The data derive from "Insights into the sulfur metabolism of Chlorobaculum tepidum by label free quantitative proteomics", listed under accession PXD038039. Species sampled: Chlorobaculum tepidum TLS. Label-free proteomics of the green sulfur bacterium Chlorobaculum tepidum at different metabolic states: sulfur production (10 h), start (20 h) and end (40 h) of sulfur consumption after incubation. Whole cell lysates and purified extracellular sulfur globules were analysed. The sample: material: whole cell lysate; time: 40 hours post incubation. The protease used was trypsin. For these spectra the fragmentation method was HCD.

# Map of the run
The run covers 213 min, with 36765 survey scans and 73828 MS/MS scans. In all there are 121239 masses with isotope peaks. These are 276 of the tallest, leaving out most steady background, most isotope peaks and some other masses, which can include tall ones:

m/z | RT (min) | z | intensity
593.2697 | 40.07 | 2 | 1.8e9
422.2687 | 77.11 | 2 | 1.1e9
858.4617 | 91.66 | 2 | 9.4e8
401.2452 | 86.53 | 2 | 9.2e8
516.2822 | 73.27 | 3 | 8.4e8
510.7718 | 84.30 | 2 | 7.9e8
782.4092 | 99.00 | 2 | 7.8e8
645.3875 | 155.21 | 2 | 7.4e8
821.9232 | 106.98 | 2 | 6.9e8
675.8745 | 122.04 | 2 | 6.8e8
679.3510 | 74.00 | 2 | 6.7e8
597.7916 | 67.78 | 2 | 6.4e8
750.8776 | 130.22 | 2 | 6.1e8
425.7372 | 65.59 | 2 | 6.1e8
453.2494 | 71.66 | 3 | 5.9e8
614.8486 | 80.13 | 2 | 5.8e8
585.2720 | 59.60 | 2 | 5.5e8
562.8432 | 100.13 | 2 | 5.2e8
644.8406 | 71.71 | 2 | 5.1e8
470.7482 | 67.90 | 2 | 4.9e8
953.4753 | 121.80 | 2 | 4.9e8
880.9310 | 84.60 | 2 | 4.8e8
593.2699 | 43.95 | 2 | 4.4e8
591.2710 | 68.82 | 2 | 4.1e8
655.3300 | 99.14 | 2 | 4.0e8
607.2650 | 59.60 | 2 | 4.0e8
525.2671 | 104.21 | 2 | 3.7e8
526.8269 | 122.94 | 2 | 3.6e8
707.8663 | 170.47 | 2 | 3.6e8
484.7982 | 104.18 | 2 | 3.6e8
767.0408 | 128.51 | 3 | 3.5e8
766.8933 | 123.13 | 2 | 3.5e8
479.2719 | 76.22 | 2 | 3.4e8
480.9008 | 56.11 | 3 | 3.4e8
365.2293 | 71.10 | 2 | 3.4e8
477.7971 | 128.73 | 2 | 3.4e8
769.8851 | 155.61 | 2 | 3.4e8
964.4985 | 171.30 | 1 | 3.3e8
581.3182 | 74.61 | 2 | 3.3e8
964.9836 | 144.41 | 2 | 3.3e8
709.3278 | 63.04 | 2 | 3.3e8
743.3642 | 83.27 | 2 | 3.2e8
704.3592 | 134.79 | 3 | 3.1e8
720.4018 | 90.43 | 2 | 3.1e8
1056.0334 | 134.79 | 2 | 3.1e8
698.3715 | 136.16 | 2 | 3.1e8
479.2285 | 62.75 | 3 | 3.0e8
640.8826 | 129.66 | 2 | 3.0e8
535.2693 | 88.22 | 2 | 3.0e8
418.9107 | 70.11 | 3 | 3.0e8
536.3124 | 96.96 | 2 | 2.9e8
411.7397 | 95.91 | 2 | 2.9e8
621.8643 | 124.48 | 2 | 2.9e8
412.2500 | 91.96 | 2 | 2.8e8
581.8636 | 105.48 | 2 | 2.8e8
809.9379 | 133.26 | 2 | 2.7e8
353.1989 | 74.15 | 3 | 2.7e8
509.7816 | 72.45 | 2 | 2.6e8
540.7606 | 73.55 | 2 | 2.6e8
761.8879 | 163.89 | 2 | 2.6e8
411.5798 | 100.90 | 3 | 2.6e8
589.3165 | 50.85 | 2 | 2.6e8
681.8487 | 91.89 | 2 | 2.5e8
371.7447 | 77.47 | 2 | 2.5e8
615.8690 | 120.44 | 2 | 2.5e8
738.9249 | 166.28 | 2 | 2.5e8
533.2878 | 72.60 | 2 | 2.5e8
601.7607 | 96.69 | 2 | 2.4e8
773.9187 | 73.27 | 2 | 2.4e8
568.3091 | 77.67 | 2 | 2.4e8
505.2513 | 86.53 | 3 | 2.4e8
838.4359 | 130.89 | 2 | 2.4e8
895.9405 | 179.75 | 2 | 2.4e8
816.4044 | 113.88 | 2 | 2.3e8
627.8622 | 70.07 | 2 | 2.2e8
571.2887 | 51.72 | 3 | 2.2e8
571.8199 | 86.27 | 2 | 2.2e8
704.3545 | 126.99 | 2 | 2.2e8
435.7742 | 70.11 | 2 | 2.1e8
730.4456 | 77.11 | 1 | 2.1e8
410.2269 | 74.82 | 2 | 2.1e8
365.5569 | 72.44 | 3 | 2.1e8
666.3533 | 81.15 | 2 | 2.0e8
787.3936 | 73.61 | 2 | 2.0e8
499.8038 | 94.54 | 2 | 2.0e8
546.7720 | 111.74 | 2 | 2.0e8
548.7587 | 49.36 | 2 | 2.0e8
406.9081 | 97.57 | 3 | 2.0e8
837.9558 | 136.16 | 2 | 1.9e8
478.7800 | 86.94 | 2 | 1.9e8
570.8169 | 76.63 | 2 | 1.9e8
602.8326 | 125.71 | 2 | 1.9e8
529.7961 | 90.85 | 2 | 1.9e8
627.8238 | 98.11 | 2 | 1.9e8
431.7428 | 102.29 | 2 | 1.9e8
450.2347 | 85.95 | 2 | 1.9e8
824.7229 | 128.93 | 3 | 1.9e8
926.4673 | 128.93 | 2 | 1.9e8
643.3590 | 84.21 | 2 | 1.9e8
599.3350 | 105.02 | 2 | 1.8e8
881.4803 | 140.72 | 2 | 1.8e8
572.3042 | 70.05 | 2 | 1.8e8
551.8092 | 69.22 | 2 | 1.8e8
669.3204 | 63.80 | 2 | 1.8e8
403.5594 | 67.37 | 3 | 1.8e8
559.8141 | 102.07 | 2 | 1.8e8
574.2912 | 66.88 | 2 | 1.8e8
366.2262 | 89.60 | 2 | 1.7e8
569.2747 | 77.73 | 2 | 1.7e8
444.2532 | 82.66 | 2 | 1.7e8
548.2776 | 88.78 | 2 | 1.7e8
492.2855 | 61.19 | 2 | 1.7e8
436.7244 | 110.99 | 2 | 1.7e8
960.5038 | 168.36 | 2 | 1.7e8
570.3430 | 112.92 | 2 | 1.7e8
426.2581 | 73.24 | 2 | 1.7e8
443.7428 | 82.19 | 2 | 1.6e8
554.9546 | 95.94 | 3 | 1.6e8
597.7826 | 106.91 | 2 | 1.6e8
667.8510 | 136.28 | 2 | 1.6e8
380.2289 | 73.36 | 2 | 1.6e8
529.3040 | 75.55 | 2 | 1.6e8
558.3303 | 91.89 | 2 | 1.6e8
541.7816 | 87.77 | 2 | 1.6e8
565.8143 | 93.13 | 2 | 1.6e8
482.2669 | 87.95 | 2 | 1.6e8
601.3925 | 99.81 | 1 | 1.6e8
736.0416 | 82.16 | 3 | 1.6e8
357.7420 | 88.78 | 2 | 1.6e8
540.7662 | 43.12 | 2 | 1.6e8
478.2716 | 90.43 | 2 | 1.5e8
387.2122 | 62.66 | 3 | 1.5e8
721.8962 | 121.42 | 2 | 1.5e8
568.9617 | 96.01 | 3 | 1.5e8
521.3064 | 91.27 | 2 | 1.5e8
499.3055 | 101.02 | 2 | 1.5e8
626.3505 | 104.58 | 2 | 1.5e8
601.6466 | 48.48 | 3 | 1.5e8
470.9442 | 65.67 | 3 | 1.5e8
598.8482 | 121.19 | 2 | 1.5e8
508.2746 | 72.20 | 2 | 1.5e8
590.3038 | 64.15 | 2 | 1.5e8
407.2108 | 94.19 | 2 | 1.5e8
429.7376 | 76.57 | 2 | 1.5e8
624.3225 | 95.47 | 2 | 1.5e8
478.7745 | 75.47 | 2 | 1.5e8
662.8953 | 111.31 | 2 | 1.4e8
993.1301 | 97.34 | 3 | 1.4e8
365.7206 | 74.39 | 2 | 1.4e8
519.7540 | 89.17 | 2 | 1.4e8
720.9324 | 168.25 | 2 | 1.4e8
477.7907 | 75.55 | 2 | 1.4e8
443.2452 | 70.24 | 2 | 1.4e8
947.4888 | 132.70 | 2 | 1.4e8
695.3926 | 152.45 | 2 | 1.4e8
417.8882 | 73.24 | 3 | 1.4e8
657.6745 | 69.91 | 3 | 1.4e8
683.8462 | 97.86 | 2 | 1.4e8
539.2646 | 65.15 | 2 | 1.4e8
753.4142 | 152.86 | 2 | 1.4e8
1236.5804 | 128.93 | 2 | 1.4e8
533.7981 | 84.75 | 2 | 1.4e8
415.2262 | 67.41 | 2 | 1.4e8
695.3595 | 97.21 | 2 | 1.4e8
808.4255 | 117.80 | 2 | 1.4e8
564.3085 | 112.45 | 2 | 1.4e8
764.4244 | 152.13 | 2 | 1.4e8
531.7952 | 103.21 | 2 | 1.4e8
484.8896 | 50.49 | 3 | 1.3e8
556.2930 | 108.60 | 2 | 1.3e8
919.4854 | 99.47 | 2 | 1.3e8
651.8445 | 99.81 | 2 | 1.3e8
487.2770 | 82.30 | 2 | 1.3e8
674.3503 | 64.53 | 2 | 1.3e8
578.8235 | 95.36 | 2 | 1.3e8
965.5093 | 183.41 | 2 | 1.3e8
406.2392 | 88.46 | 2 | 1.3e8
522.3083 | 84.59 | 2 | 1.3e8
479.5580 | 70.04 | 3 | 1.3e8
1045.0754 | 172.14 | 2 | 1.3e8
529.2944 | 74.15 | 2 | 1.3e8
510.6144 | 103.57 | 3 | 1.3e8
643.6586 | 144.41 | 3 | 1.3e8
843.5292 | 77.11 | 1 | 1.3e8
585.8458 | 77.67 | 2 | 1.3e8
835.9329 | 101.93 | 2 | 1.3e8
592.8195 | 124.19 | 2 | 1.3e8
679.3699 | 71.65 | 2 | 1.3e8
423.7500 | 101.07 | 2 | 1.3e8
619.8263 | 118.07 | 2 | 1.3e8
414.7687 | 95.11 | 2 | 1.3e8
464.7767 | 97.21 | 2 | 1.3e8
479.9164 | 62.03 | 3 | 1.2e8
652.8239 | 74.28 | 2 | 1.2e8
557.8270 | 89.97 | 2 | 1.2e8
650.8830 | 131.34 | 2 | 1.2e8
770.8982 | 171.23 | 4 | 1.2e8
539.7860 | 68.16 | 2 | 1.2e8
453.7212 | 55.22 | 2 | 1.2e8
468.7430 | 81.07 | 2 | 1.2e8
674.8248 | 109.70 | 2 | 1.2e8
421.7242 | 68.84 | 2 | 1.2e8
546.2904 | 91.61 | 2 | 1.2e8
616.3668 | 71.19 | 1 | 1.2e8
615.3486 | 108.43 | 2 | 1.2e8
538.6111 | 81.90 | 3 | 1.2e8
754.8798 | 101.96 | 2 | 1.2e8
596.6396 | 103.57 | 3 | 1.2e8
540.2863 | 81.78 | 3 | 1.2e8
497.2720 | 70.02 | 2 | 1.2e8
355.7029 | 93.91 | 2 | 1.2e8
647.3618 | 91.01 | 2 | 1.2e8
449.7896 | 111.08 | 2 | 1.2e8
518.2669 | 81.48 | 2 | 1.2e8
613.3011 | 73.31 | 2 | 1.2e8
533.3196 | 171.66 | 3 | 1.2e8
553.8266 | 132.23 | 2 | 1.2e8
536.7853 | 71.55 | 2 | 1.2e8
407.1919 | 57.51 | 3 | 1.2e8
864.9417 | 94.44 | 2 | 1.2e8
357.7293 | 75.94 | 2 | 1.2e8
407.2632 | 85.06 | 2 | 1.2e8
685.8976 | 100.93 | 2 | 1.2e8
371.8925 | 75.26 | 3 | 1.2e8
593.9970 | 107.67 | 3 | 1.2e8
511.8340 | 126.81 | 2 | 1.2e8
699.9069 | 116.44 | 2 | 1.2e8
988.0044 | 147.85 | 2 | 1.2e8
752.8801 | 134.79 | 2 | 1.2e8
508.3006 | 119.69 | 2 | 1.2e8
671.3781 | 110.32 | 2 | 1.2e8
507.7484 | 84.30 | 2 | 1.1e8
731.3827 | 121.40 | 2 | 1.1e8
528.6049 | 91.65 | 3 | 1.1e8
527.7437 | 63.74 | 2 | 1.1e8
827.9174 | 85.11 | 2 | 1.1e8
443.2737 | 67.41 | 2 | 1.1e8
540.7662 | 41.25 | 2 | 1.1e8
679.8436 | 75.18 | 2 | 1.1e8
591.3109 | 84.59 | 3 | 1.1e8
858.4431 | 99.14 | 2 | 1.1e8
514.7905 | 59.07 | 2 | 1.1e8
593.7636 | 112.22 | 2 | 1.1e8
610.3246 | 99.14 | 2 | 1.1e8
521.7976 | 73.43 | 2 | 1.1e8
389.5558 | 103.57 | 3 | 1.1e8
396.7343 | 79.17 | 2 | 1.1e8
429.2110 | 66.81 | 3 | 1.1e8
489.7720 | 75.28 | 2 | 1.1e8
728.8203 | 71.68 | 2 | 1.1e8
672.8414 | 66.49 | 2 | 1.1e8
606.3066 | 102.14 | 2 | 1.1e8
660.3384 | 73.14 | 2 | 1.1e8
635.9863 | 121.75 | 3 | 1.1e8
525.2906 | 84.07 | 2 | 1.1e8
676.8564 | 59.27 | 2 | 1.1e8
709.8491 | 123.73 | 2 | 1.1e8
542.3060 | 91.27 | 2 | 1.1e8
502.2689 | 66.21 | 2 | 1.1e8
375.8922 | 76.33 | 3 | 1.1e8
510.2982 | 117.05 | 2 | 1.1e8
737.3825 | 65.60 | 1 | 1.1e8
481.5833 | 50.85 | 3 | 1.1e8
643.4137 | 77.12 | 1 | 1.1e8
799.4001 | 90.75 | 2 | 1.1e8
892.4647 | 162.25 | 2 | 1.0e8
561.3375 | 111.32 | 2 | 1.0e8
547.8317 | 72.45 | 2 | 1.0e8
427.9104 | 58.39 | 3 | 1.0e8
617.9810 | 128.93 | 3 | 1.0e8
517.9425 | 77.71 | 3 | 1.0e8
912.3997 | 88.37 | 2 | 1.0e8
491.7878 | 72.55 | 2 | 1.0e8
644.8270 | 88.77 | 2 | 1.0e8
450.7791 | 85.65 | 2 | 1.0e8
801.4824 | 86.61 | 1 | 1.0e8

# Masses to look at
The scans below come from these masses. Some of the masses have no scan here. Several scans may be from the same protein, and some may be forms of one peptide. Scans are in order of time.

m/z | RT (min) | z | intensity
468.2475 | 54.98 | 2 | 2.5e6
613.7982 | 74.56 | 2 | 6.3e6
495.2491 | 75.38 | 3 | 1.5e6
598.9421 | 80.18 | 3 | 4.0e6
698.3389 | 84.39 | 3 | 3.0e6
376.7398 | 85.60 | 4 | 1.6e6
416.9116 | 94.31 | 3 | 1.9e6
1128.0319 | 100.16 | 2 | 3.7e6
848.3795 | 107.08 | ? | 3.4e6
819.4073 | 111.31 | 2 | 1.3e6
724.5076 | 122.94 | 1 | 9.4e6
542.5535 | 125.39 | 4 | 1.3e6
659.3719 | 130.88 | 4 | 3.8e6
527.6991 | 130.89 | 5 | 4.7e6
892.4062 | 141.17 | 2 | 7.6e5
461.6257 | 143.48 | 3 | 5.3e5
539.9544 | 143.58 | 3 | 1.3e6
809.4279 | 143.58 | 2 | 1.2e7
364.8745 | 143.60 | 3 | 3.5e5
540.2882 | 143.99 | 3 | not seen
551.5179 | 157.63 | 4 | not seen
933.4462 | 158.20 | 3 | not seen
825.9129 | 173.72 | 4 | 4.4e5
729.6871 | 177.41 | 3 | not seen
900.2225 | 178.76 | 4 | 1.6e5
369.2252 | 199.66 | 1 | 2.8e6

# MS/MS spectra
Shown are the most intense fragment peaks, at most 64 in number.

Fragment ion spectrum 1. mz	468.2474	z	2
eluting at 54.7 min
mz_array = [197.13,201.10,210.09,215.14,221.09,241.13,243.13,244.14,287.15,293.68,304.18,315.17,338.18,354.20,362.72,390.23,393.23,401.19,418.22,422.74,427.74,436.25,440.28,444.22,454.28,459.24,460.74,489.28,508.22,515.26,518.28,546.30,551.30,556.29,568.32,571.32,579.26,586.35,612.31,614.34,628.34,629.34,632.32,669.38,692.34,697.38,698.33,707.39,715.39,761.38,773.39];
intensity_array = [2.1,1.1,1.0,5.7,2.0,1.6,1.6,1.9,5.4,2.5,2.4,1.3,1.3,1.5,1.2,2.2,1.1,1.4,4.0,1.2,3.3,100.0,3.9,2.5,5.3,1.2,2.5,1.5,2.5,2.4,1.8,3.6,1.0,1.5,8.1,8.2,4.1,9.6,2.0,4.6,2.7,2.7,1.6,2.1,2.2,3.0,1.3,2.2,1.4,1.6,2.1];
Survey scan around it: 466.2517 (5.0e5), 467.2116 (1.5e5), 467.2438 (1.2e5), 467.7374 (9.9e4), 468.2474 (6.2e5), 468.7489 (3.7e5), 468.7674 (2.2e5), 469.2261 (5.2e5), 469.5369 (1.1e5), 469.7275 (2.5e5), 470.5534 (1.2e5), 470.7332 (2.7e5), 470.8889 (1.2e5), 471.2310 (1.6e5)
Proposed peptides:
1. FRNPVM[Oxidation]R | 0.90
From: Peptidase, M16 family (CT1548, Q8KC77)
Peak annotations: 436.25: prec-CH4SO(2+) | 586.35: a5 | 568.32: y5-CH4SO | 287.15: b2-NH3 | 454.28: y4-CH4SO | 614.34: b5 | 418.22: b3 | 697.38: b6-CH4SO | 304.18: b2 | 390.23: a3 | 518.28: y4 | 632.32: y5 | 761.38: b6 | 401.19: b3-NH3 | 459.24: prec-H2O(2+)

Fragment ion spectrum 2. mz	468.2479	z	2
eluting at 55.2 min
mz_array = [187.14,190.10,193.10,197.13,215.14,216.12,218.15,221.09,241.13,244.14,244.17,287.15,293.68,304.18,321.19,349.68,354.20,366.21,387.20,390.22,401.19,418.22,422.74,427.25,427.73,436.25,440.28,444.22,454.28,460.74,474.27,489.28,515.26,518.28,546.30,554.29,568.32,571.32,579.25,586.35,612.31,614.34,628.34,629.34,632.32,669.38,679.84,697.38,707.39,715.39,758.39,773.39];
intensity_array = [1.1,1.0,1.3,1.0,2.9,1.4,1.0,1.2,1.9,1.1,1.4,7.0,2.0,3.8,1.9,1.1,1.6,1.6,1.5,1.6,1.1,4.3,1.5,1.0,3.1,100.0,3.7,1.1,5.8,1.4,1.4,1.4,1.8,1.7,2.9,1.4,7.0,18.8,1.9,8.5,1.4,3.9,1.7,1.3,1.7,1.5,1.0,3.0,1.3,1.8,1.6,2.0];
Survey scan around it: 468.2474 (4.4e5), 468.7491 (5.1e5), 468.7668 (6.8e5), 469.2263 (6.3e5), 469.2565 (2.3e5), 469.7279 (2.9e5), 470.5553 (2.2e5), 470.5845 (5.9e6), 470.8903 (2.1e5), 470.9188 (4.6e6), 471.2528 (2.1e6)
Same precursor as scan 1. The peaks in common include scan 1's b2, b3, b5, y4 and y5.
Proposed peptides:
1. FRNPVM[Oxidation]R | 0.90
From: Peptidase, M16 family (CT1548, Q8KC77)
Peak annotations: 436.25: prec-CH4SO(2+) | 586.35: a5 | 568.32: y5-CH4SO | 287.15: b2-NH3 | 454.28: y4-CH4SO | 418.22: b3 | 614.34: b5 | 304.18: b2 | 697.38: b6-CH4SO | 632.32: y5 | 518.28: y4 | 390.22: a3 | 401.19: b3-NH3

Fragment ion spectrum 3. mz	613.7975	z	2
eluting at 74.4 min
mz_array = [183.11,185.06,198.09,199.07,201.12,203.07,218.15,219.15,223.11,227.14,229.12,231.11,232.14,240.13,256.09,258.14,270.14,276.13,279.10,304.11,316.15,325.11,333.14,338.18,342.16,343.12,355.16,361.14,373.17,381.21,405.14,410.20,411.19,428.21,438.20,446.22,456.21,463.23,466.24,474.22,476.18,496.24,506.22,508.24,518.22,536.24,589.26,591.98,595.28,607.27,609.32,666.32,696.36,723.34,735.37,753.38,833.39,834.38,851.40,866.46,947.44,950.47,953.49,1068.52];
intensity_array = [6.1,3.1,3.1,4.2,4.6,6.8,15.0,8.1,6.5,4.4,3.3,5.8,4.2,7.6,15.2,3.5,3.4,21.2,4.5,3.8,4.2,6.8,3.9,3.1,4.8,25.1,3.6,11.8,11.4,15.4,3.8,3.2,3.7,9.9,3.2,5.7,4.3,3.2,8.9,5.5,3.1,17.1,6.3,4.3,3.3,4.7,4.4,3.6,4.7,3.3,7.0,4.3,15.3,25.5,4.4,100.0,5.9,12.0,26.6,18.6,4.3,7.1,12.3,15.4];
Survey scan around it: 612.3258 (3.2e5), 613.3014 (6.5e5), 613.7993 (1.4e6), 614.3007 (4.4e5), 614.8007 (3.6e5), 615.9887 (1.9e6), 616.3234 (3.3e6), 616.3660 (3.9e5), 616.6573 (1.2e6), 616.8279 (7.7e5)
Proposed peptides:
1. GTDSIGSIDYAK | 0.99
From: Peptidase, M16 family (CT1548, Q8KC77)
Peak annotations: 753.38: y7 | 343.12: b4-H2O | 866.46: y8 | 496.24: y4 | 381.21: y3 | 1068.52: y10 | 696.36: y6 | 256.09: b3-H2O | 218.15: y2 | 953.49: y9 | 361.14: b4 | 373.17: DSIG internal | 240.13: SIG-H2O internal | 609.32: y5 | 203.07: DS internal | 201.12: y2-NH3 | 279.10: DY internal | 735.37: y7-H2O | 456.21: b5-H2O | 316.15: DSI internal | 333.14: a4 | 304.11: TDS internal | 258.14: SIG internal | 229.12: ID internal | 185.06: DS-H2O internal

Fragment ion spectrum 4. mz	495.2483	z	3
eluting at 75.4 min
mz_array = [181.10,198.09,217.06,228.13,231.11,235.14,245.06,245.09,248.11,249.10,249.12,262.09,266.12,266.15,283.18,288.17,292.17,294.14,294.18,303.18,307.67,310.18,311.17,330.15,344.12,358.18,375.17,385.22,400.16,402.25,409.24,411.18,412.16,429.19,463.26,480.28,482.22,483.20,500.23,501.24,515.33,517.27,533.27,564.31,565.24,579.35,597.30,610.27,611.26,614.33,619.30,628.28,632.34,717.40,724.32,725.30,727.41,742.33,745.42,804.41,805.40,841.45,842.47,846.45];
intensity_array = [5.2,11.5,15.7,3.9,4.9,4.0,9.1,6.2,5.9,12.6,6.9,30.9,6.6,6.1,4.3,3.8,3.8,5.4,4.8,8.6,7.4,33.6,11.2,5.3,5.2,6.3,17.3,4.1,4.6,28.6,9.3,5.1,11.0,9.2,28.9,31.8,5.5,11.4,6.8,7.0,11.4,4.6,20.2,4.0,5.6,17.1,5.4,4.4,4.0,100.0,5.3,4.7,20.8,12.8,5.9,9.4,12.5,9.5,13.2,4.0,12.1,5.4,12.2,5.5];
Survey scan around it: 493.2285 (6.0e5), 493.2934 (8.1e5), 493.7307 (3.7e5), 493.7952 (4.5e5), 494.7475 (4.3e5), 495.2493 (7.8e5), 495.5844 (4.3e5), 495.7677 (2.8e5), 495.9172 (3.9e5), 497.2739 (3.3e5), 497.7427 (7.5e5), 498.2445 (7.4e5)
Proposed peptides:
1. QHYAQNYVAVYK | 0.99
From: Peptidase, M16 family (CT1548, Q8KC77)
Peak annotations: 310.18: y2 | 480.28: y4 | 463.26: y4-NH3 | 579.35: y5 | 249.10: b2-NH3 | 483.20: b4-NH3 | 412.16: b3-NH3 | 742.33: b6 | 725.30: b6-NH3 | 409.24: y3 | 429.19: b3 | 500.23: b4 | 266.12: b2 | 248.11: b2-H2O | 724.32: b6-H2O | 482.22: b4-H2O | 411.18: b3-H2O | 628.28: b5 | 610.27: b5-H2O | 611.26: b5-NH3 | 292.17: y2-H2O
Likely co-fragmented peptide: M[Oxidation]NIPDNLR (2+), giving 262.09: b2 | 375.17: b3 | 402.25: y3 | 517.27: y4 | 614.33: y5 | 727.41: y6 | 841.45: y7

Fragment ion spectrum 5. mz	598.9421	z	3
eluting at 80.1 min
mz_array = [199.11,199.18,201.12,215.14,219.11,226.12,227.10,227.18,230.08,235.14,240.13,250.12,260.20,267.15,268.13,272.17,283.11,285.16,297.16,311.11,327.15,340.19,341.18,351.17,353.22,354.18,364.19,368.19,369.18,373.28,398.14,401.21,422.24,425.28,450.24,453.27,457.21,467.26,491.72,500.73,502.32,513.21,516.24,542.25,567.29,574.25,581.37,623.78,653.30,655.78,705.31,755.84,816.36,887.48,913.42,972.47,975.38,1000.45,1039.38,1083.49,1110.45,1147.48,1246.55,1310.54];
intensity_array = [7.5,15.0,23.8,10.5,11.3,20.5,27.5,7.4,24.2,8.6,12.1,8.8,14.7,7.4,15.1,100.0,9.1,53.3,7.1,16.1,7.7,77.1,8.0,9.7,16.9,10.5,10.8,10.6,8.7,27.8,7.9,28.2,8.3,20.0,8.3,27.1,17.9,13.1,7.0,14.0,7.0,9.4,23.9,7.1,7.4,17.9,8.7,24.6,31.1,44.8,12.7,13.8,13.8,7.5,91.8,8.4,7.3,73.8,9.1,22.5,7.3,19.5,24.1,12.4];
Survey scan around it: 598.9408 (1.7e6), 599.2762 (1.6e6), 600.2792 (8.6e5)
Proposed peptides:
1. NGLTVYM[Oxidation]SPYHDEPR | 0.99
From: Peptidase, M16 family (CT1548, Q8KC77)
Peak annotations: 272.17: y2 | 913.42: y7 | 1000.45: y8 | 285.16: b3 | 655.78: y10(2+) | 653.30: y5 | 401.21: y3 | 227.10: EP internal | 623.78: y10-CH4SO(2+) | 1246.55: y10-CH4SO | 516.24: y4 | 201.12: TV internal | 1083.49: y9-CH4SO | 1147.48: y9 | 574.25: y9(2+) | 457.21: y7(2+) | 311.11: YM[Oxidation] internal | 268.13: b3-NH3 | 500.73: y8(2+) | 755.84: y12(2+) | 816.36: y6 | 467.26: b5-H2O | 705.31: y11(2+) | 1310.54: y10 | 364.19: TVY internal | 368.19: b4-H2O | 215.14: LT internal | 513.21: PYHD internal | 283.11: YM[Oxidation]-CO internal | 369.18: b4-NH3 | 398.14: YM[Oxidation]S internal | 327.15: y5(2+) | 199.11: EP-CO internal | 267.15: b3-H2O | 542.25: y9-CH4SO(2+) | 491.72: y8-H2O(2+)

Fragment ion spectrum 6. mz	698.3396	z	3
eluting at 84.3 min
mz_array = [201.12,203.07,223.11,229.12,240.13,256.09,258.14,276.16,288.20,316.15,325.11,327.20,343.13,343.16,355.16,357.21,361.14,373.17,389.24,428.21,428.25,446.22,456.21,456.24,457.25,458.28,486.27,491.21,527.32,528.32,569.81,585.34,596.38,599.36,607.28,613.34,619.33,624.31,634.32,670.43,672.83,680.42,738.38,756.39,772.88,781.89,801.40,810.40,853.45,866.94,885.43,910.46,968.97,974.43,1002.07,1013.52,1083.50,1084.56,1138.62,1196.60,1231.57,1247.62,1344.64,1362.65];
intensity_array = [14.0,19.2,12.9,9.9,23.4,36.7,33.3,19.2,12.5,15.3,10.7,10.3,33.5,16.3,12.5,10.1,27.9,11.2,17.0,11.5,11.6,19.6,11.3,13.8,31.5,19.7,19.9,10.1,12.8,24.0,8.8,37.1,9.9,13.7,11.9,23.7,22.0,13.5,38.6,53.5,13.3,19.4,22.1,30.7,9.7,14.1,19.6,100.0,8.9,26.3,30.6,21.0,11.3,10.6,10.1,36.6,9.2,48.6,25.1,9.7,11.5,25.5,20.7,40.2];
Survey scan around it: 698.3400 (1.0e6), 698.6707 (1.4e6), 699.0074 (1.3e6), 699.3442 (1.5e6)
Against scan 3, the neutral mass is about 866.42 Da heavier. The peaks in common include scan 3's b4. Moved by the same mass: that scan's y2 to 1084.56 (y9 here), y3 to 1247.62 (y10 here), y4 to 1362.65 (y11 here).
Proposed peptides:
1. GTDSIGSIDYAKEHTELEK | 0.99
From: Peptidase, M16 family (CT1548, Q8KC77)
Peak annotations: 810.40: y14(2+) | 1084.56: y9 | 1362.65: y11 | 256.09: b3-H2O | 1013.52: y8 | 343.13: b4-H2O | 258.14: y2-H2O | 756.39: y6 | 885.43: y7 | 361.14: b4 | 866.94: y15(2+) | 1247.62: y10 | 738.38: y12(2+) | 619.33: y5 | 910.46: y16(2+) | 1344.64: y11-H2O | 801.40: y14-H2O(2+) | 203.07: DS internal | 276.16: y2 | 389.24: y3 | 316.15: DSI internal | 781.89: y13(2+) | 201.12: SI internal | 624.31: y10(2+) | 672.83: y11-H2O(2+) | 456.21: b5-H2O | 373.17: DSIG internal | 229.12: ID internal | 772.88: y13-H2O(2+)

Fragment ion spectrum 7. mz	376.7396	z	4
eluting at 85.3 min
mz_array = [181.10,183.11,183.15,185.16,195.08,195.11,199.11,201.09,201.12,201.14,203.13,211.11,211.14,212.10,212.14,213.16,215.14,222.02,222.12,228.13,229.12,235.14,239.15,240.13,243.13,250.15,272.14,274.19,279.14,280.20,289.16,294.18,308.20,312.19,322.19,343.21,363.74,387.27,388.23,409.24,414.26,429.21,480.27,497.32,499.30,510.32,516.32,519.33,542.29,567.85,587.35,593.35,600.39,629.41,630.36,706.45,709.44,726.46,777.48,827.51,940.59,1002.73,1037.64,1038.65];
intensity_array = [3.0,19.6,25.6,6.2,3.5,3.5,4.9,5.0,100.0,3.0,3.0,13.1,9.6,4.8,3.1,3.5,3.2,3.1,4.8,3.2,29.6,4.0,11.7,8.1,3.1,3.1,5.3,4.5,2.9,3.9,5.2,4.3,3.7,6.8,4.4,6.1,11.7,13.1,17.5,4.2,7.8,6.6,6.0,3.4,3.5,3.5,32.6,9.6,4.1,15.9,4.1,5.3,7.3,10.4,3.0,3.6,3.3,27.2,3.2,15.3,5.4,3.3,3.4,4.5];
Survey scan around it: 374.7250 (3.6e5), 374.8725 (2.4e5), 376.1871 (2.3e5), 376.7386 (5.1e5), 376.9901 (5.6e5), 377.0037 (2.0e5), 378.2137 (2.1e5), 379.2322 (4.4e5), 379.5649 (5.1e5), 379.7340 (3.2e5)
Proposed peptides:
1. IQKPPITPIKVNR | 0.99
From: Peptidase, M16 family (CT1548, Q8KC77)
Peak annotations: 516.32: y4 | 726.46: y6 | 388.23: y3 | 567.85: y10(2+) | 827.51: y7 | 363.74: y6(2+) | 629.41: y5 | 519.33: y9(2+) | 414.26: y7(2+) | 312.19: PIT internal | 940.59: y8 | 272.14: y2-NH3 | 289.16: y2 | 294.18: PIT-H2O internal | 409.24: PPIT internal | 308.20: PPI internal | 499.30: y4-NH3 | 510.32: y9-H2O(2+) | 1037.64: y9 | 709.44: y6-NH3 | 250.15: y4-NH3(2+)

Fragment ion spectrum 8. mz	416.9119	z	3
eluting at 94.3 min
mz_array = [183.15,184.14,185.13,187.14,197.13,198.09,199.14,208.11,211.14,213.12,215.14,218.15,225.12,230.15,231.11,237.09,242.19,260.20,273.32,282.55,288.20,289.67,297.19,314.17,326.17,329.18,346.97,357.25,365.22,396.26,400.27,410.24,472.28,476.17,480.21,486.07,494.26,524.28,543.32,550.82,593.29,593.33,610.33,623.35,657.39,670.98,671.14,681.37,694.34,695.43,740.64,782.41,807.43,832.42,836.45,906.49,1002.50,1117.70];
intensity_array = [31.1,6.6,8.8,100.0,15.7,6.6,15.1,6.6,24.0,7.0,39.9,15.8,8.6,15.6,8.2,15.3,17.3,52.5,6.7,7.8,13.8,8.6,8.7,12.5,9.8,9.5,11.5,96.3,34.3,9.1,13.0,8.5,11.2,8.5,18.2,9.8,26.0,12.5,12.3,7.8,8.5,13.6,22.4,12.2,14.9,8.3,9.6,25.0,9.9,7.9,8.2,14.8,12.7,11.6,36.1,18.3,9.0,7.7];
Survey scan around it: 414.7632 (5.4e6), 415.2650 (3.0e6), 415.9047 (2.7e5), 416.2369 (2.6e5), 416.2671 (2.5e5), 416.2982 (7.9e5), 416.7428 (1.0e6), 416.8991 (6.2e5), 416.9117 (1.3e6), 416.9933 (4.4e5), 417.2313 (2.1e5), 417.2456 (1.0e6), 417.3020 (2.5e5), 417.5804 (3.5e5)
Proposed peptides:
1. ITKAEIVEFAK | 0.99
From: Peptidase, M16 family (CT1548, Q8KC77)
Peak annotations: 187.14: a2 | 215.14: b2 | 365.22: y3 | 494.26: y4 | 906.49: y8 | 218.15: y2 | 197.13: b2-H2O | 593.33: y5 | 314.17: AEI internal | 543.32: b5 | 329.18: KAE internal | 396.26: b4-H2O

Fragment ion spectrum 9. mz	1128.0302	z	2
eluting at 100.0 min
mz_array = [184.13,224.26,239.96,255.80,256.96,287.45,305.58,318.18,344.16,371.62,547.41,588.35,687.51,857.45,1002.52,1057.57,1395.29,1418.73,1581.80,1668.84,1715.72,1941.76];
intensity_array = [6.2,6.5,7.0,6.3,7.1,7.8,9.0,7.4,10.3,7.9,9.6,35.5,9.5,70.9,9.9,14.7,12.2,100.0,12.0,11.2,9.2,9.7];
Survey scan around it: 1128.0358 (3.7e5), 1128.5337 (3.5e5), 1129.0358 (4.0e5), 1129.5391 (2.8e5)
Proposed peptides:
1. TNQNESYPYTTVPGDALQTR | 0.90
From: Peptidase, M16 family (CT1548, Q8KC77)
Peak annotations: 1418.73: y13 | 857.45: y8 | 588.35: y5 | 1057.57: y10 | 1581.80: y14 | 1668.84: y15 | 344.16: b3

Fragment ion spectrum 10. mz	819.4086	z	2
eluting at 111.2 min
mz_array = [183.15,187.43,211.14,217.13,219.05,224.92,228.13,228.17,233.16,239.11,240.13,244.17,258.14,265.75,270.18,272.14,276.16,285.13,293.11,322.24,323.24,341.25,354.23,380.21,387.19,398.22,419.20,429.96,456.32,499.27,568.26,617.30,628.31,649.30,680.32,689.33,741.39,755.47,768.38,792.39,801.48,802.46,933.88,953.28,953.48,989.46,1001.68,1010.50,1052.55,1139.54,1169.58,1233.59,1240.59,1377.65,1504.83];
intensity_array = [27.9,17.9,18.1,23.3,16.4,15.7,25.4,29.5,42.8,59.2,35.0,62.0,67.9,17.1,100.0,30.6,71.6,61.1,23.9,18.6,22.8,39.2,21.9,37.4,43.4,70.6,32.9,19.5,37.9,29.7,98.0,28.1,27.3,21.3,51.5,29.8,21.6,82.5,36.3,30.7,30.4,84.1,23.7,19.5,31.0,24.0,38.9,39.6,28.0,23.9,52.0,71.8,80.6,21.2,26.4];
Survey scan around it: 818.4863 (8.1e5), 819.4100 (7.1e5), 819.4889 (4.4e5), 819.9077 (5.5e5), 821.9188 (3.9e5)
Proposed peptides:
1. LFHTELETVYEEK | 0.99
From: Peptidase, M16 family (CT1548, Q8KC77)
Peak annotations: 568.26: y4 | 1240.59: y10 | 276.16: y2 | 398.22: b3 | 258.14: y2-H2O | 680.32: y11-H2O(2+) | 387.19: y3-H2O | 233.16: a2 | 1010.50: y8 | 380.21: b3-H2O | 768.38: y6 | 953.48: b8-H2O | 689.33: y11(2+) | 499.27: b4 | 628.31: b5 | 1139.54: y9 | 741.39: b6 | 1377.65: y11

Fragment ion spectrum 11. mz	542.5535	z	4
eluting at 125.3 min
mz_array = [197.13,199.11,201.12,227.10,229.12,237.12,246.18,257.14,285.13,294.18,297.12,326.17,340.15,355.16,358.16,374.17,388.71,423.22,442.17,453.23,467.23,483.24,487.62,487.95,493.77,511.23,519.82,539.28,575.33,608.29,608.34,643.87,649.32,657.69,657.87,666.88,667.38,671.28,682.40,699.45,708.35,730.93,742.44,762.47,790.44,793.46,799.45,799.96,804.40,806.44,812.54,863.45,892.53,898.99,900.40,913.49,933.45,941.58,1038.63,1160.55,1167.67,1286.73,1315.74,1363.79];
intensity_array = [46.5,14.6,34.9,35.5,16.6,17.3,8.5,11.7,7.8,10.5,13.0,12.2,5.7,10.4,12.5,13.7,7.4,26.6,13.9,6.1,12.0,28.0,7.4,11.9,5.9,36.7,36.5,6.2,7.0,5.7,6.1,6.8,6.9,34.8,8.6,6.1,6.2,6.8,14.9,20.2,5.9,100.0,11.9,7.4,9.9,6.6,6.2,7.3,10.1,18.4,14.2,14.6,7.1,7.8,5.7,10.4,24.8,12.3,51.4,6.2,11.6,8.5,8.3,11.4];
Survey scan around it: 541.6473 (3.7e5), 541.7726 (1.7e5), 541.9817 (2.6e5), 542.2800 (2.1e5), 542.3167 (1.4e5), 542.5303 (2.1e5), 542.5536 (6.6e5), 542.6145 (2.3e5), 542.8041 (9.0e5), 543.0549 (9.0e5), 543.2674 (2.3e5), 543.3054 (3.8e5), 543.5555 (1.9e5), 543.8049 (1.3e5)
Proposed peptides:
1. PVPEFHPPVEPEITRPVVK | 0.99
From: Peptidase, M16 family (CT1548, Q8KC77)
Peak annotations: 730.93: y13(2+) | 1038.63: y9 | 197.13: b2 | 511.23: PEFH internal | 519.82: y9(2+) | 227.10: PE internal | 201.12: VE-CO internal | 657.69: y17(3+) | 423.22: b4 | 699.45: y6 | 229.12: VE internal | 682.40: y12(2+) | 199.11: PE-CO internal | 863.45: b15(2+) | 812.54: y7 | 374.17: PEF internal | 941.58: y8 | 326.17: VPE internal | 487.95: y13(3+) M+1 | 257.14: FH-CO internal | 1167.67: y10 | 1363.79: y12 | 294.18: b3 | 804.40: b7 | 790.44: y14-H2O(2+) | 246.18: y2 | 285.13: FH internal | 487.62: y13(3+) | 799.96: y14(2+) M+1 | 575.33: y10-H2O(2+) | 649.32: PPVEPE internal | 799.45: y14(2+) | 608.29: PEFHP internal

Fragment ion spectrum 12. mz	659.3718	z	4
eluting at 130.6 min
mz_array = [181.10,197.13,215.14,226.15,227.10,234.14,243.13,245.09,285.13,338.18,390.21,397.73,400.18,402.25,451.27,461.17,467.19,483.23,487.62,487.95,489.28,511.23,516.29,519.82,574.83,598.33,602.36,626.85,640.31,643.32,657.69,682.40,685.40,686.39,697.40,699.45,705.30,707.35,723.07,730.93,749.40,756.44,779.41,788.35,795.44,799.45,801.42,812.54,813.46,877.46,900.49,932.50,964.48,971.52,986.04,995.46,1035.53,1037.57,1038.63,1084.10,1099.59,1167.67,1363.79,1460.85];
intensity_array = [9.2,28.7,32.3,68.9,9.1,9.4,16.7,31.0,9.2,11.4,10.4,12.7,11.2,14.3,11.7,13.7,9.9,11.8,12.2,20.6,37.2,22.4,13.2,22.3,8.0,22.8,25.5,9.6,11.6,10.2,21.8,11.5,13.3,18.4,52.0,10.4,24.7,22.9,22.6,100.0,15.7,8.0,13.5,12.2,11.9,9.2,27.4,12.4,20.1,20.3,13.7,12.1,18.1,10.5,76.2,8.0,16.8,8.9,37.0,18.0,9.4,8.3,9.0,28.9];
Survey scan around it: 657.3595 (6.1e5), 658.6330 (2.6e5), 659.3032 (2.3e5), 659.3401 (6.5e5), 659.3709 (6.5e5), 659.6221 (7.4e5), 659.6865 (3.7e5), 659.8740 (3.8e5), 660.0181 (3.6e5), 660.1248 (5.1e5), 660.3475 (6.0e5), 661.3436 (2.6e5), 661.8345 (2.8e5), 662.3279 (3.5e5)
Compared with scan 11, the neutral mass is about 467.27 Da heavier. Recurring here: scan 11's y9(2+), y10, y12, y12(2+), y13(2+), y13(3+), y14(2+) and y17(3+).
Proposed peptides:
1. LEPKPVPEFHPPVEPEITRPVVK | 0.90
From: Peptidase, M16 family (CT1548, Q8KC77)
Peak annotations: 730.93: y13(2+) | 986.04: y17(2+) | 1038.63: y9 | 215.14: a2 | 1460.85: y13 | 707.35: PVPEFH internal | 723.07: y19(3+) | 511.23: PEFH internal | 519.82: y9(2+) | 657.69: y17(3+) | 487.95: y13(3+) M+1 | 1084.10: y19(2+) | 243.13: b2 | 812.54: y7 | 487.62: y13(3+) | 682.40: y12(2+) | 699.45: y6 | 799.45: y14(2+) | 1363.79: y12 | 1037.57: b9 | 1167.67: y10
Likely co-fragmented peptide: VTHLFVPM[Oxidation]ASGAM[Oxidation]ISGIGR (3+), giving 338.18: b3 | 402.25: y4 | 451.27: b4 | 489.28: y5 | 598.33: b5 | 602.36: y6 | 697.40: b6 | 749.40: y7 | 877.46: y9 | 964.48: y10 | 1035.53: y11

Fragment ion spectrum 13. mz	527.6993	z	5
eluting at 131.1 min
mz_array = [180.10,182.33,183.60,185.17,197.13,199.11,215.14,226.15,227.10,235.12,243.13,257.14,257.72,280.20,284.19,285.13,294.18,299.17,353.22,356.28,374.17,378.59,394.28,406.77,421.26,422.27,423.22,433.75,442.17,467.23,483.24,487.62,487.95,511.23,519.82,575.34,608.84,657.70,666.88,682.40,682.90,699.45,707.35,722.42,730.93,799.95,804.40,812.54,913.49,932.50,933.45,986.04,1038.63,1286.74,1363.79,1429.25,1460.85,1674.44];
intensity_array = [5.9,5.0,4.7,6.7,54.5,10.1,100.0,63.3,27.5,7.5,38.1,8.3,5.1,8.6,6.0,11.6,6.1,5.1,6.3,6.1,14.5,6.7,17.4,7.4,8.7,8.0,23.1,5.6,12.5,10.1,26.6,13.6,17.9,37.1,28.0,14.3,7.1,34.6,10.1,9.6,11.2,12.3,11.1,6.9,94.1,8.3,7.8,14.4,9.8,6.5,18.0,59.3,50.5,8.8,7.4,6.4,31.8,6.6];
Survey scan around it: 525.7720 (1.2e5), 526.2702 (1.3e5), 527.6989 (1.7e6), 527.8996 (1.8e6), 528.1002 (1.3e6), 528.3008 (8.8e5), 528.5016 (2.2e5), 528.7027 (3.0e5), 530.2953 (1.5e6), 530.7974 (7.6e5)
Same neutral mass as scan 12, in a different charge state. The peaks in common include scan 12's y9(2+), y12, y12(2+), y13, y13(2+), y13(3+), y17(2+) and y17(3+).
Proposed peptides:
1. LEPKPVPEFHPPVEPEITRPVVK | 0.90
From: Peptidase, M16 family (CT1548, Q8KC77)
Peak annotations: 215.14: a2 | 730.93: y13(2+) | 226.15: PK internal | 986.04: y17(2+) | 197.13: PV internal | 1038.63: y9 | 243.13: b2 | 511.23: PEFH internal | 657.70: y17(3+) | 1460.85: y13 | 519.82: y9(2+) | 227.10: EP internal | 423.22: PVPE internal | 487.95: y13(3+) M+1 | 374.17: PEF internal | 812.54: y7 | 575.34: y10-H2O(2+) | 487.62: y13(3+) | 699.45: y6 | 285.13: FH internal | 682.90: y12(2+) M+1 | 707.35: PVPEFH internal | 199.11: EP-CO internal | 682.40: y12(2+) | 257.14: FH-CO internal | 422.27: PKPV internal | 235.12: HP internal | 1363.79: y12 | 406.77: y7(2+) | 294.18: PVP internal

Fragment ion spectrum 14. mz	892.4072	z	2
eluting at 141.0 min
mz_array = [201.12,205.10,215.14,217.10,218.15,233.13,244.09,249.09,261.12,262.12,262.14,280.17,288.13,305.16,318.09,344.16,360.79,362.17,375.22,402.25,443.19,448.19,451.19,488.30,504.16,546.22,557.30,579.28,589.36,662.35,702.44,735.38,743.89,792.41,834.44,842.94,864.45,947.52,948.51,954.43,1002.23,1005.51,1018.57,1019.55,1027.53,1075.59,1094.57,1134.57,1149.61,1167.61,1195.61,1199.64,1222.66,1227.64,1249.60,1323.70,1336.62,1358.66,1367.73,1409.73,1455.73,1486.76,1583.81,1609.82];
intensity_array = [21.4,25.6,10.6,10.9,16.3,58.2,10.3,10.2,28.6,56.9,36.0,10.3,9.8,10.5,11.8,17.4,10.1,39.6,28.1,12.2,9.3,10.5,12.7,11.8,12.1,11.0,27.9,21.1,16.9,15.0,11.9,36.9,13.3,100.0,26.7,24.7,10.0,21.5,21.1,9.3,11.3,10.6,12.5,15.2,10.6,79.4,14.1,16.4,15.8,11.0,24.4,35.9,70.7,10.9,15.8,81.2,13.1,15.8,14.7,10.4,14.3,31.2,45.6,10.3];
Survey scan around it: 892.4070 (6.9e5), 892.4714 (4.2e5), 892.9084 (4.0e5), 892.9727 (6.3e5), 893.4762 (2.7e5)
Proposed peptides:
1. FGGADSDDADMLTLIDK | 0.99
From: Peptidase, M16 family (CT1548, Q8KC77)
Peak annotations: 262.12: b3 | 262.14: y2 | 375.22: y3 | 205.10: b2 | 948.51: y8 | 589.36: y5 | 1134.57: y10 | 1249.60: y11 | 1019.55: y9 | 1336.62: y12 | 702.44: y6 | 488.30: y4 | 448.19: b5

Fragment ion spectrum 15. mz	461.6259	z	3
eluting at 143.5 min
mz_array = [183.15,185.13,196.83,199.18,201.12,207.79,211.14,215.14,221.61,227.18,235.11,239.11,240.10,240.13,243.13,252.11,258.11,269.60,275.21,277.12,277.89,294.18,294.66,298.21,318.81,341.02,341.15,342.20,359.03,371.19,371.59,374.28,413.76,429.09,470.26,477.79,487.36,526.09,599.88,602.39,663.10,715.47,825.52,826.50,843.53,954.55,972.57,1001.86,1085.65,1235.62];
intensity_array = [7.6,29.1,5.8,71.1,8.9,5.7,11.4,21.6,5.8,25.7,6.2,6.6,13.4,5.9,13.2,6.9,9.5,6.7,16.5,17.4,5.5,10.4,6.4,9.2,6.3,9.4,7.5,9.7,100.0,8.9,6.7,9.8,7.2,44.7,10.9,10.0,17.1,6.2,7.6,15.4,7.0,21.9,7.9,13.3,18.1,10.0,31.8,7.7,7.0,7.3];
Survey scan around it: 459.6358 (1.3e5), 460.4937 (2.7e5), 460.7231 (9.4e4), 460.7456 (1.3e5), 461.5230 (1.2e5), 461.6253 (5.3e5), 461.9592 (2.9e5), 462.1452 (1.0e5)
Proposed peptides:
1. ALLLEQLDLVKK | 0.99
From: Peptidase, M16 family (CT1548, Q8KC77)
Peak annotations: 972.57: y8 | 185.13: b2 | 715.47: y6 | 843.53: y7 | 487.36: y4 | 275.21: y2 | 602.39: y5 | 826.50: y7-NH3 | 470.26: QLDL internal | 954.55: y8-H2O | 477.79: y8-H2O(2+) | 374.28: y3 | 342.20: LDL internal | 298.21: b3 | 371.19: LEQ internal | 825.52: y7-H2O | 599.88: y10(2+) | 413.76: y7-NH3(2+) | 1085.65: y9

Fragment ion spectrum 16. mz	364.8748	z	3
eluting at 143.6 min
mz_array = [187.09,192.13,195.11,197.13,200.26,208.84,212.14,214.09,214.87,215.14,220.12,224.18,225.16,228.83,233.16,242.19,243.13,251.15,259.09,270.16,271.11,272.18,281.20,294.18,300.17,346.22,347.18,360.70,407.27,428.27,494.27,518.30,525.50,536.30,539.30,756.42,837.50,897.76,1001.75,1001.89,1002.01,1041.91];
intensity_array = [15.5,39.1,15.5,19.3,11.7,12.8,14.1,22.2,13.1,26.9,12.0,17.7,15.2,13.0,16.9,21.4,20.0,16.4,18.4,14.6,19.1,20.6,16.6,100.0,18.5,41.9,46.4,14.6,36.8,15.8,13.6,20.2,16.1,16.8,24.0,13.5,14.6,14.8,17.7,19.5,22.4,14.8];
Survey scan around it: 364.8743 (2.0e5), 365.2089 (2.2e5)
Proposed peptides:
1. KLWEELFK | 0.99
From: Peptidase, M16 family (CT1548, Q8KC77)
Peak annotations: 294.18: y2 | 407.27: y3 | 539.30: b4-H2O | 242.19: b2 | 518.30: y4-H2O | 224.18: b2-H2O | 536.30: y4 | 428.27: b3 | 225.16: b2-NH3

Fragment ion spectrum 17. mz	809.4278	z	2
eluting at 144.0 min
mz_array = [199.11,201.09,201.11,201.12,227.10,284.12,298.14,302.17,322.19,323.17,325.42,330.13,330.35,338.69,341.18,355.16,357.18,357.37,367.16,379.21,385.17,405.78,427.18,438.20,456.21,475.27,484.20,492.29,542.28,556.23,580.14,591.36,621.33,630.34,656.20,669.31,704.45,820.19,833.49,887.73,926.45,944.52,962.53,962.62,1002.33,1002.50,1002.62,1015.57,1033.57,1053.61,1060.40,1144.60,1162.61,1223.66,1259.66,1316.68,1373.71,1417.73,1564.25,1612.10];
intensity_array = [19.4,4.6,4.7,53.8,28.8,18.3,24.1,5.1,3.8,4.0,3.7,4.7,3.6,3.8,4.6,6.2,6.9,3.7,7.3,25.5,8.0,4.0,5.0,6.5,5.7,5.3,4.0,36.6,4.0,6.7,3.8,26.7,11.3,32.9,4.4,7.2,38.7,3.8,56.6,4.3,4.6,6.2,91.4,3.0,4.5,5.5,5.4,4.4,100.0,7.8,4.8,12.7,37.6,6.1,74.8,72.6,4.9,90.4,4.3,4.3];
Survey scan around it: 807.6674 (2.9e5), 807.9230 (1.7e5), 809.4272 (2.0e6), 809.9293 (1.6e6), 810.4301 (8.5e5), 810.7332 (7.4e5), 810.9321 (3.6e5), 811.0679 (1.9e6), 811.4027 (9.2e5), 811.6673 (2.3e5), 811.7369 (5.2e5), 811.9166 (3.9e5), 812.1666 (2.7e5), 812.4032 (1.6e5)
Proposed peptides:
1. TVTGPEAEELVLGFR | 0.99
From: Peptidase, M16 family (CT1548, Q8KC77)
Peak annotations: 1033.57: y9 | 962.53: y8 | 1417.73: y13 | 1259.66: y11 | 1316.68: y12 | 833.49: y7 | 201.12: b2 | 704.45: y6 | 1162.61: y10 | 492.29: y4 | 630.34: y11(2+) | 227.10: PE internal | 591.36: y5 | 379.21: y3 | 298.14: PEA internal | 199.11: PE-CO internal | 284.12: GPE internal | 1144.60: y10-H2O | 621.33: y11-H2O(2+) | 385.17: TGPE internal | 669.31: PEAEEL internal | 556.23: PEAEE internal | 355.16: GPEA internal | 944.52: y8-H2O | 475.27: y4-NH3 | 302.17: b3 | 427.18: PEAE internal | 330.13: EAE internal | 341.18: b4-H2O | 201.09: EA internal | 1015.57: y9-H2O | 322.19: y2

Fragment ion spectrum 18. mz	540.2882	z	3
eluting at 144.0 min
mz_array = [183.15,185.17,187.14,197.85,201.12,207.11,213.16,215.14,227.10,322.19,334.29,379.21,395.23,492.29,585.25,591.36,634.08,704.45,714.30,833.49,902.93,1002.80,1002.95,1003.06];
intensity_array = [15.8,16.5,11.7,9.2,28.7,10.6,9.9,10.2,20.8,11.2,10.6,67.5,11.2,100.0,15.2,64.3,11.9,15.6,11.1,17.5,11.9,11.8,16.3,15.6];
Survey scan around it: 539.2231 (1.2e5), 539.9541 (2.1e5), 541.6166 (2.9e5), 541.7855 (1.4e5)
Proposed peptides:
1. TVTGPEAEELVLGFR picked at isotope +1 | 0.99
From: Peptidase, M16 family (CT1548, Q8KC77)
Peak annotations: 492.29: y4 | 379.21: y3 | 591.36: y5 | 201.12: b2 | 227.10: PE internal | 833.49: y7 | 185.17: LV-CO internal | 704.45: y6 | 322.19: y2 | 213.16: LV internal

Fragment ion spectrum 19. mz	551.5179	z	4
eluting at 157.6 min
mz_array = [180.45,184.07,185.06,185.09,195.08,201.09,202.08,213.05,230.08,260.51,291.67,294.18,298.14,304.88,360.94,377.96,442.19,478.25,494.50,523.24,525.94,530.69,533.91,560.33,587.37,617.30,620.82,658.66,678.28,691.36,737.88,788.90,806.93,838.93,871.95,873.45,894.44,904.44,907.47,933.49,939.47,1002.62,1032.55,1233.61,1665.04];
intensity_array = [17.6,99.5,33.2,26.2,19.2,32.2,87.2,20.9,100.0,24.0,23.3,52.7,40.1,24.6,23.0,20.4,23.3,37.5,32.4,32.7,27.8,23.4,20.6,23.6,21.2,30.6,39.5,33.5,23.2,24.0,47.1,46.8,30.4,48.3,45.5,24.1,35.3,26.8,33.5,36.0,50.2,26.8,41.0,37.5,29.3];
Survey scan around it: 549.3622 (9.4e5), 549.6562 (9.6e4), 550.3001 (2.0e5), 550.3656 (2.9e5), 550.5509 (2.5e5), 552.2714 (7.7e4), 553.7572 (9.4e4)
Proposed peptides:
1. NDPAETTGLAHYLEHM[Oxidation]LFK | 0.90
From: Peptidase, M16 family (CT1548, Q8KC77)
Peak annotations: 230.08: b2 | 202.08: a2 | 294.18: y2 | 838.93: y14(2+) | 737.88: y12(2+) | 1032.55: y8-CH4SO | 298.14: PAE internal | 1233.61: y9 | 933.49: y7 | 894.44: y15-H2O(2+) | 658.66: y17(3+) | 617.30: y9(2+) | 806.93: y14-CH4SO(2+) | 525.94: y13(3+) | 691.36: y5 | 213.05: b2-NH3

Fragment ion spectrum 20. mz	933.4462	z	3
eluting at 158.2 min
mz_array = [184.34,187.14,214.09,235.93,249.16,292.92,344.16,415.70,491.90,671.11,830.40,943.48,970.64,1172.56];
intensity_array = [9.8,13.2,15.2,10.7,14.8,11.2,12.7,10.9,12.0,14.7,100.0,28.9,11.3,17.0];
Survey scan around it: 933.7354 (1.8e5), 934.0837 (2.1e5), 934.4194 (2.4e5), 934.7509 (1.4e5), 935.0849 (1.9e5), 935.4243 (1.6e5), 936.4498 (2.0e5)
Proposed peptides:
1. GTNAYTWVEQTVYINDIPSNELDR | 0.60
From: Peptidase, M16 family (CT1548, Q8KC77), if the peptide is right
Peak annotations: 830.40: y7 | 943.48: y8 | 1172.56: y10 | 344.16: b4 | 415.70: y7(2+)

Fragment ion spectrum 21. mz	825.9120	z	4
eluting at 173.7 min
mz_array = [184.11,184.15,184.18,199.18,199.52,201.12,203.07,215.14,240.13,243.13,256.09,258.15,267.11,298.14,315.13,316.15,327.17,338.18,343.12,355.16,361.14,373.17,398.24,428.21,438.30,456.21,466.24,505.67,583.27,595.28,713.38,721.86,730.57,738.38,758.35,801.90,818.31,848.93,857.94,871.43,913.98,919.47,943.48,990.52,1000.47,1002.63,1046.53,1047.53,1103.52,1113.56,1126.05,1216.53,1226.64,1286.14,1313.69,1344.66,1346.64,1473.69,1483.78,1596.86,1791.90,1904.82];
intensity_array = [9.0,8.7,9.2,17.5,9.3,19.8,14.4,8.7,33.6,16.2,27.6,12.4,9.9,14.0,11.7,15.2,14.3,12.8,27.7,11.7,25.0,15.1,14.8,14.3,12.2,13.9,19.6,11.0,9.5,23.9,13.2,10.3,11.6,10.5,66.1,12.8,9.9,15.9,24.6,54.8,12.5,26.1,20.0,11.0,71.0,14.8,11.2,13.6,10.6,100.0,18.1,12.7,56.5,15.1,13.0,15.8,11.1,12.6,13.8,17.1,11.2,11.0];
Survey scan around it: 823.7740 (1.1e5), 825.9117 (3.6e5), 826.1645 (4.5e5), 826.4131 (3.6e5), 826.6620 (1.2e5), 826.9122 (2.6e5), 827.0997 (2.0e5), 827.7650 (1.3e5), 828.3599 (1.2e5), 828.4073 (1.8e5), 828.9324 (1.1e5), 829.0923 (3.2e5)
Relative to scan 6, the neutral mass is about 1207.62 Da heavier. The peaks in common include that scan's b4. Moved by the same mass: that scan's y2 to 1483.78 (y11 here), y3 to 1596.86 (y12 here).
Proposed peptides:
1. GTDSIGSIDYAKEHTELEKIIELYEQYR | 0.90
From: Peptidase, M16 family (CT1548, Q8KC77)
Peak annotations: 1113.56: y8 | 1000.47: y7 | 758.35: y5 | 1226.64: y9 | 871.43: y6 | 240.13: KE-H2O internal | 343.12: b4-H2O | 256.09: b3-H2O | 361.14: b4 | 595.28: y4 | 201.12: SI internal | 466.24: y3 | 1596.86: y12 | 243.13: EL internal | 316.15: DSI internal | 373.17: DSIG internal | 203.07: DS internal | 298.14: DSI-H2O internal | 456.21: b5-H2O | 1483.78: y11 | 338.18: y2 | 913.98: y14(2+) | 258.15: KE internal | 267.11: EH internal | 215.14: EL-CO internal

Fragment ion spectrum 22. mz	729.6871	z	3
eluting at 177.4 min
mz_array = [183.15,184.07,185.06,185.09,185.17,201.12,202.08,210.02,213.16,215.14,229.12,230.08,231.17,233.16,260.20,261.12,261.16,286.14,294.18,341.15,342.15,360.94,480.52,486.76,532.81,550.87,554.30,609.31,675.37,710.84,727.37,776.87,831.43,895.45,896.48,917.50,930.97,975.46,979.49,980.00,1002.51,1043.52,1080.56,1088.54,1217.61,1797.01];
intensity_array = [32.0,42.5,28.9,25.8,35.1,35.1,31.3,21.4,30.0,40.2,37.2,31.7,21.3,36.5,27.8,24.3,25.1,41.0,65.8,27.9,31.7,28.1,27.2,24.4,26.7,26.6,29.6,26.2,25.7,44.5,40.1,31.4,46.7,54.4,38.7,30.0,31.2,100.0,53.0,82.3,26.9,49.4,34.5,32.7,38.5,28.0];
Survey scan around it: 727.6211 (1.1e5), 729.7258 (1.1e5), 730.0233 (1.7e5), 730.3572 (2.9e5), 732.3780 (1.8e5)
Against scan 19, the neutral mass is about 16.00 Da lighter. Recurring here: that scan's b2 and y2. Shifted by that mass, divided by the ion's charge: that scan's y5 to 675.37, y7 to 917.50, y9 to 1217.61, y9(2+) to 609.31.
Proposed peptides:
1. NDPAETTGLAHYLEHMLFK | 0.90
From: Peptidase, M16 family (CT1548, Q8KC77)
Peak annotations: 980.00: y17(2+) M+1 | 294.18: y2 | 895.45: y15(2+) | 979.49: y17(2+) | 1217.61: y9 | 1080.56: y8 | 230.08: b2 | 202.08: a2 | 930.97: y16(2+) | 917.50: y7 | 609.31: y9(2+) | 675.37: y5

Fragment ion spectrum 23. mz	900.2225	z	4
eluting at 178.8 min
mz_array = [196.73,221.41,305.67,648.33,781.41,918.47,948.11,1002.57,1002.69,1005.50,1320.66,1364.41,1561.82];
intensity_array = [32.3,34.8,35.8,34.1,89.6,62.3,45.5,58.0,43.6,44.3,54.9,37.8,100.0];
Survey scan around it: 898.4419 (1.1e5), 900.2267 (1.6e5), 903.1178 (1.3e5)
Proposed peptides:
1. AAIYRDIDSISNVAAQFTVPNEYDKLLNSIGAK picked at isotope +1 | 0.55
From: Peptidase, M16 family (CT1548, Q8KC77), if the peptide is right
Peak annotations: 1561.82: y14 | 781.41: y14(2+) | 918.47: b8 | 1005.50: b9

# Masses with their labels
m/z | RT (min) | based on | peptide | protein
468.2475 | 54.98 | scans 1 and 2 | FRNPVM[Oxidation]R | Peptidase, M16 family (Q8KC77)
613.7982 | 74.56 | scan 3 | GTDSIGSIDYAK | Peptidase, M16 family (Q8KC77)
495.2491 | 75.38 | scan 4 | QHYAQNYVAVYK | Peptidase, M16 family (Q8KC77)
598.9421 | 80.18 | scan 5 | NGLTVYM[Oxidation]SPYHDEPR | Peptidase, M16 family (Q8KC77)
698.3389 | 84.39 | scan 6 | GTDSIGSIDYAKEHTELEK | Peptidase, M16 family (Q8KC77)
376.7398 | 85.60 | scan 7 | IQKPPITPIKVNR | Peptidase, M16 family (Q8KC77)
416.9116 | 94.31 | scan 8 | ITKAEIVEFAK | Peptidase, M16 family (Q8KC77)
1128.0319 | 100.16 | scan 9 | TNQNESYPYTTVPGDALQTR | Peptidase, M16 family (Q8KC77)
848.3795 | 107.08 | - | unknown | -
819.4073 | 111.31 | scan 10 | LFHTELETVYEEK | Peptidase, M16 family (Q8KC77)
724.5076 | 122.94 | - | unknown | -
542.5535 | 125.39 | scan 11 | PVPEFHPPVEPEITRPVVK | Peptidase, M16 family (Q8KC77)
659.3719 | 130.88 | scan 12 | LEPKPVPEFHPPVEPEITRPVVK | Peptidase, M16 family (Q8KC77)
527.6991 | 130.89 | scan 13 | LEPKPVPEFHPPVEPEITRPVVK | Peptidase, M16 family (Q8KC77)
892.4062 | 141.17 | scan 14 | FGGADSDDADMLTLIDK | Peptidase, M16 family (Q8KC77)
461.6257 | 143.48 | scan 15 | ALLLEQLDLVKK | Peptidase, M16 family (Q8KC77)
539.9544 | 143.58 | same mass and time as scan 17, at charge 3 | TVTGPEAEELVLGFR | Peptidase, M16 family (Q8KC77)
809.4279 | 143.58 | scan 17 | TVTGPEAEELVLGFR | Peptidase, M16 family (Q8KC77)
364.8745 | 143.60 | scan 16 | KLWEELFK | Peptidase, M16 family (Q8KC77)
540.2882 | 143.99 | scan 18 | TVTGPEAEELVLGFR picked at isotope +1 | Peptidase, M16 family (Q8KC77)
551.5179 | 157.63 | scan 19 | NDPAETTGLAHYLEHM[Oxidation]LFK | Peptidase, M16 family (Q8KC77)
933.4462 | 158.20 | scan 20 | GTNAYTWVEQTVYINDIPSNELDR (uncertain) | Peptidase, M16 family (Q8KC77), if the peptide is right
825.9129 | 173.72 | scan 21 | GTDSIGSIDYAKEHTELEKIIELYEQYR | Peptidase, M16 family (Q8KC77)
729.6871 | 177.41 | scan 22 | NDPAETTGLAHYLEHMLFK | Peptidase, M16 family (Q8KC77)
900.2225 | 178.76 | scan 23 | AAIYRDIDSISNVAAQFTVPNEYDKLLNSIGAK picked at isotope +1 (uncertain) | Peptidase, M16 family (Q8KC77), if the peptide is right
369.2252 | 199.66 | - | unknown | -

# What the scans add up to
- Scans 1, 2, 3, 4, 5, 6, 7, 8, 9, 10, 11, 12, 13, 14, 15, 16, 17, 18, 19, 21 and 22: 17 peptides of Peptidase, M16 family (CT1548, Q8KC77). These scans cover residues 6-25, 31-45, 58-104, 178-197, 207-214, 279-333, 386-397, 453-475 and 486-498 of its 955 residues. Scans 20 and 23 may belong here too.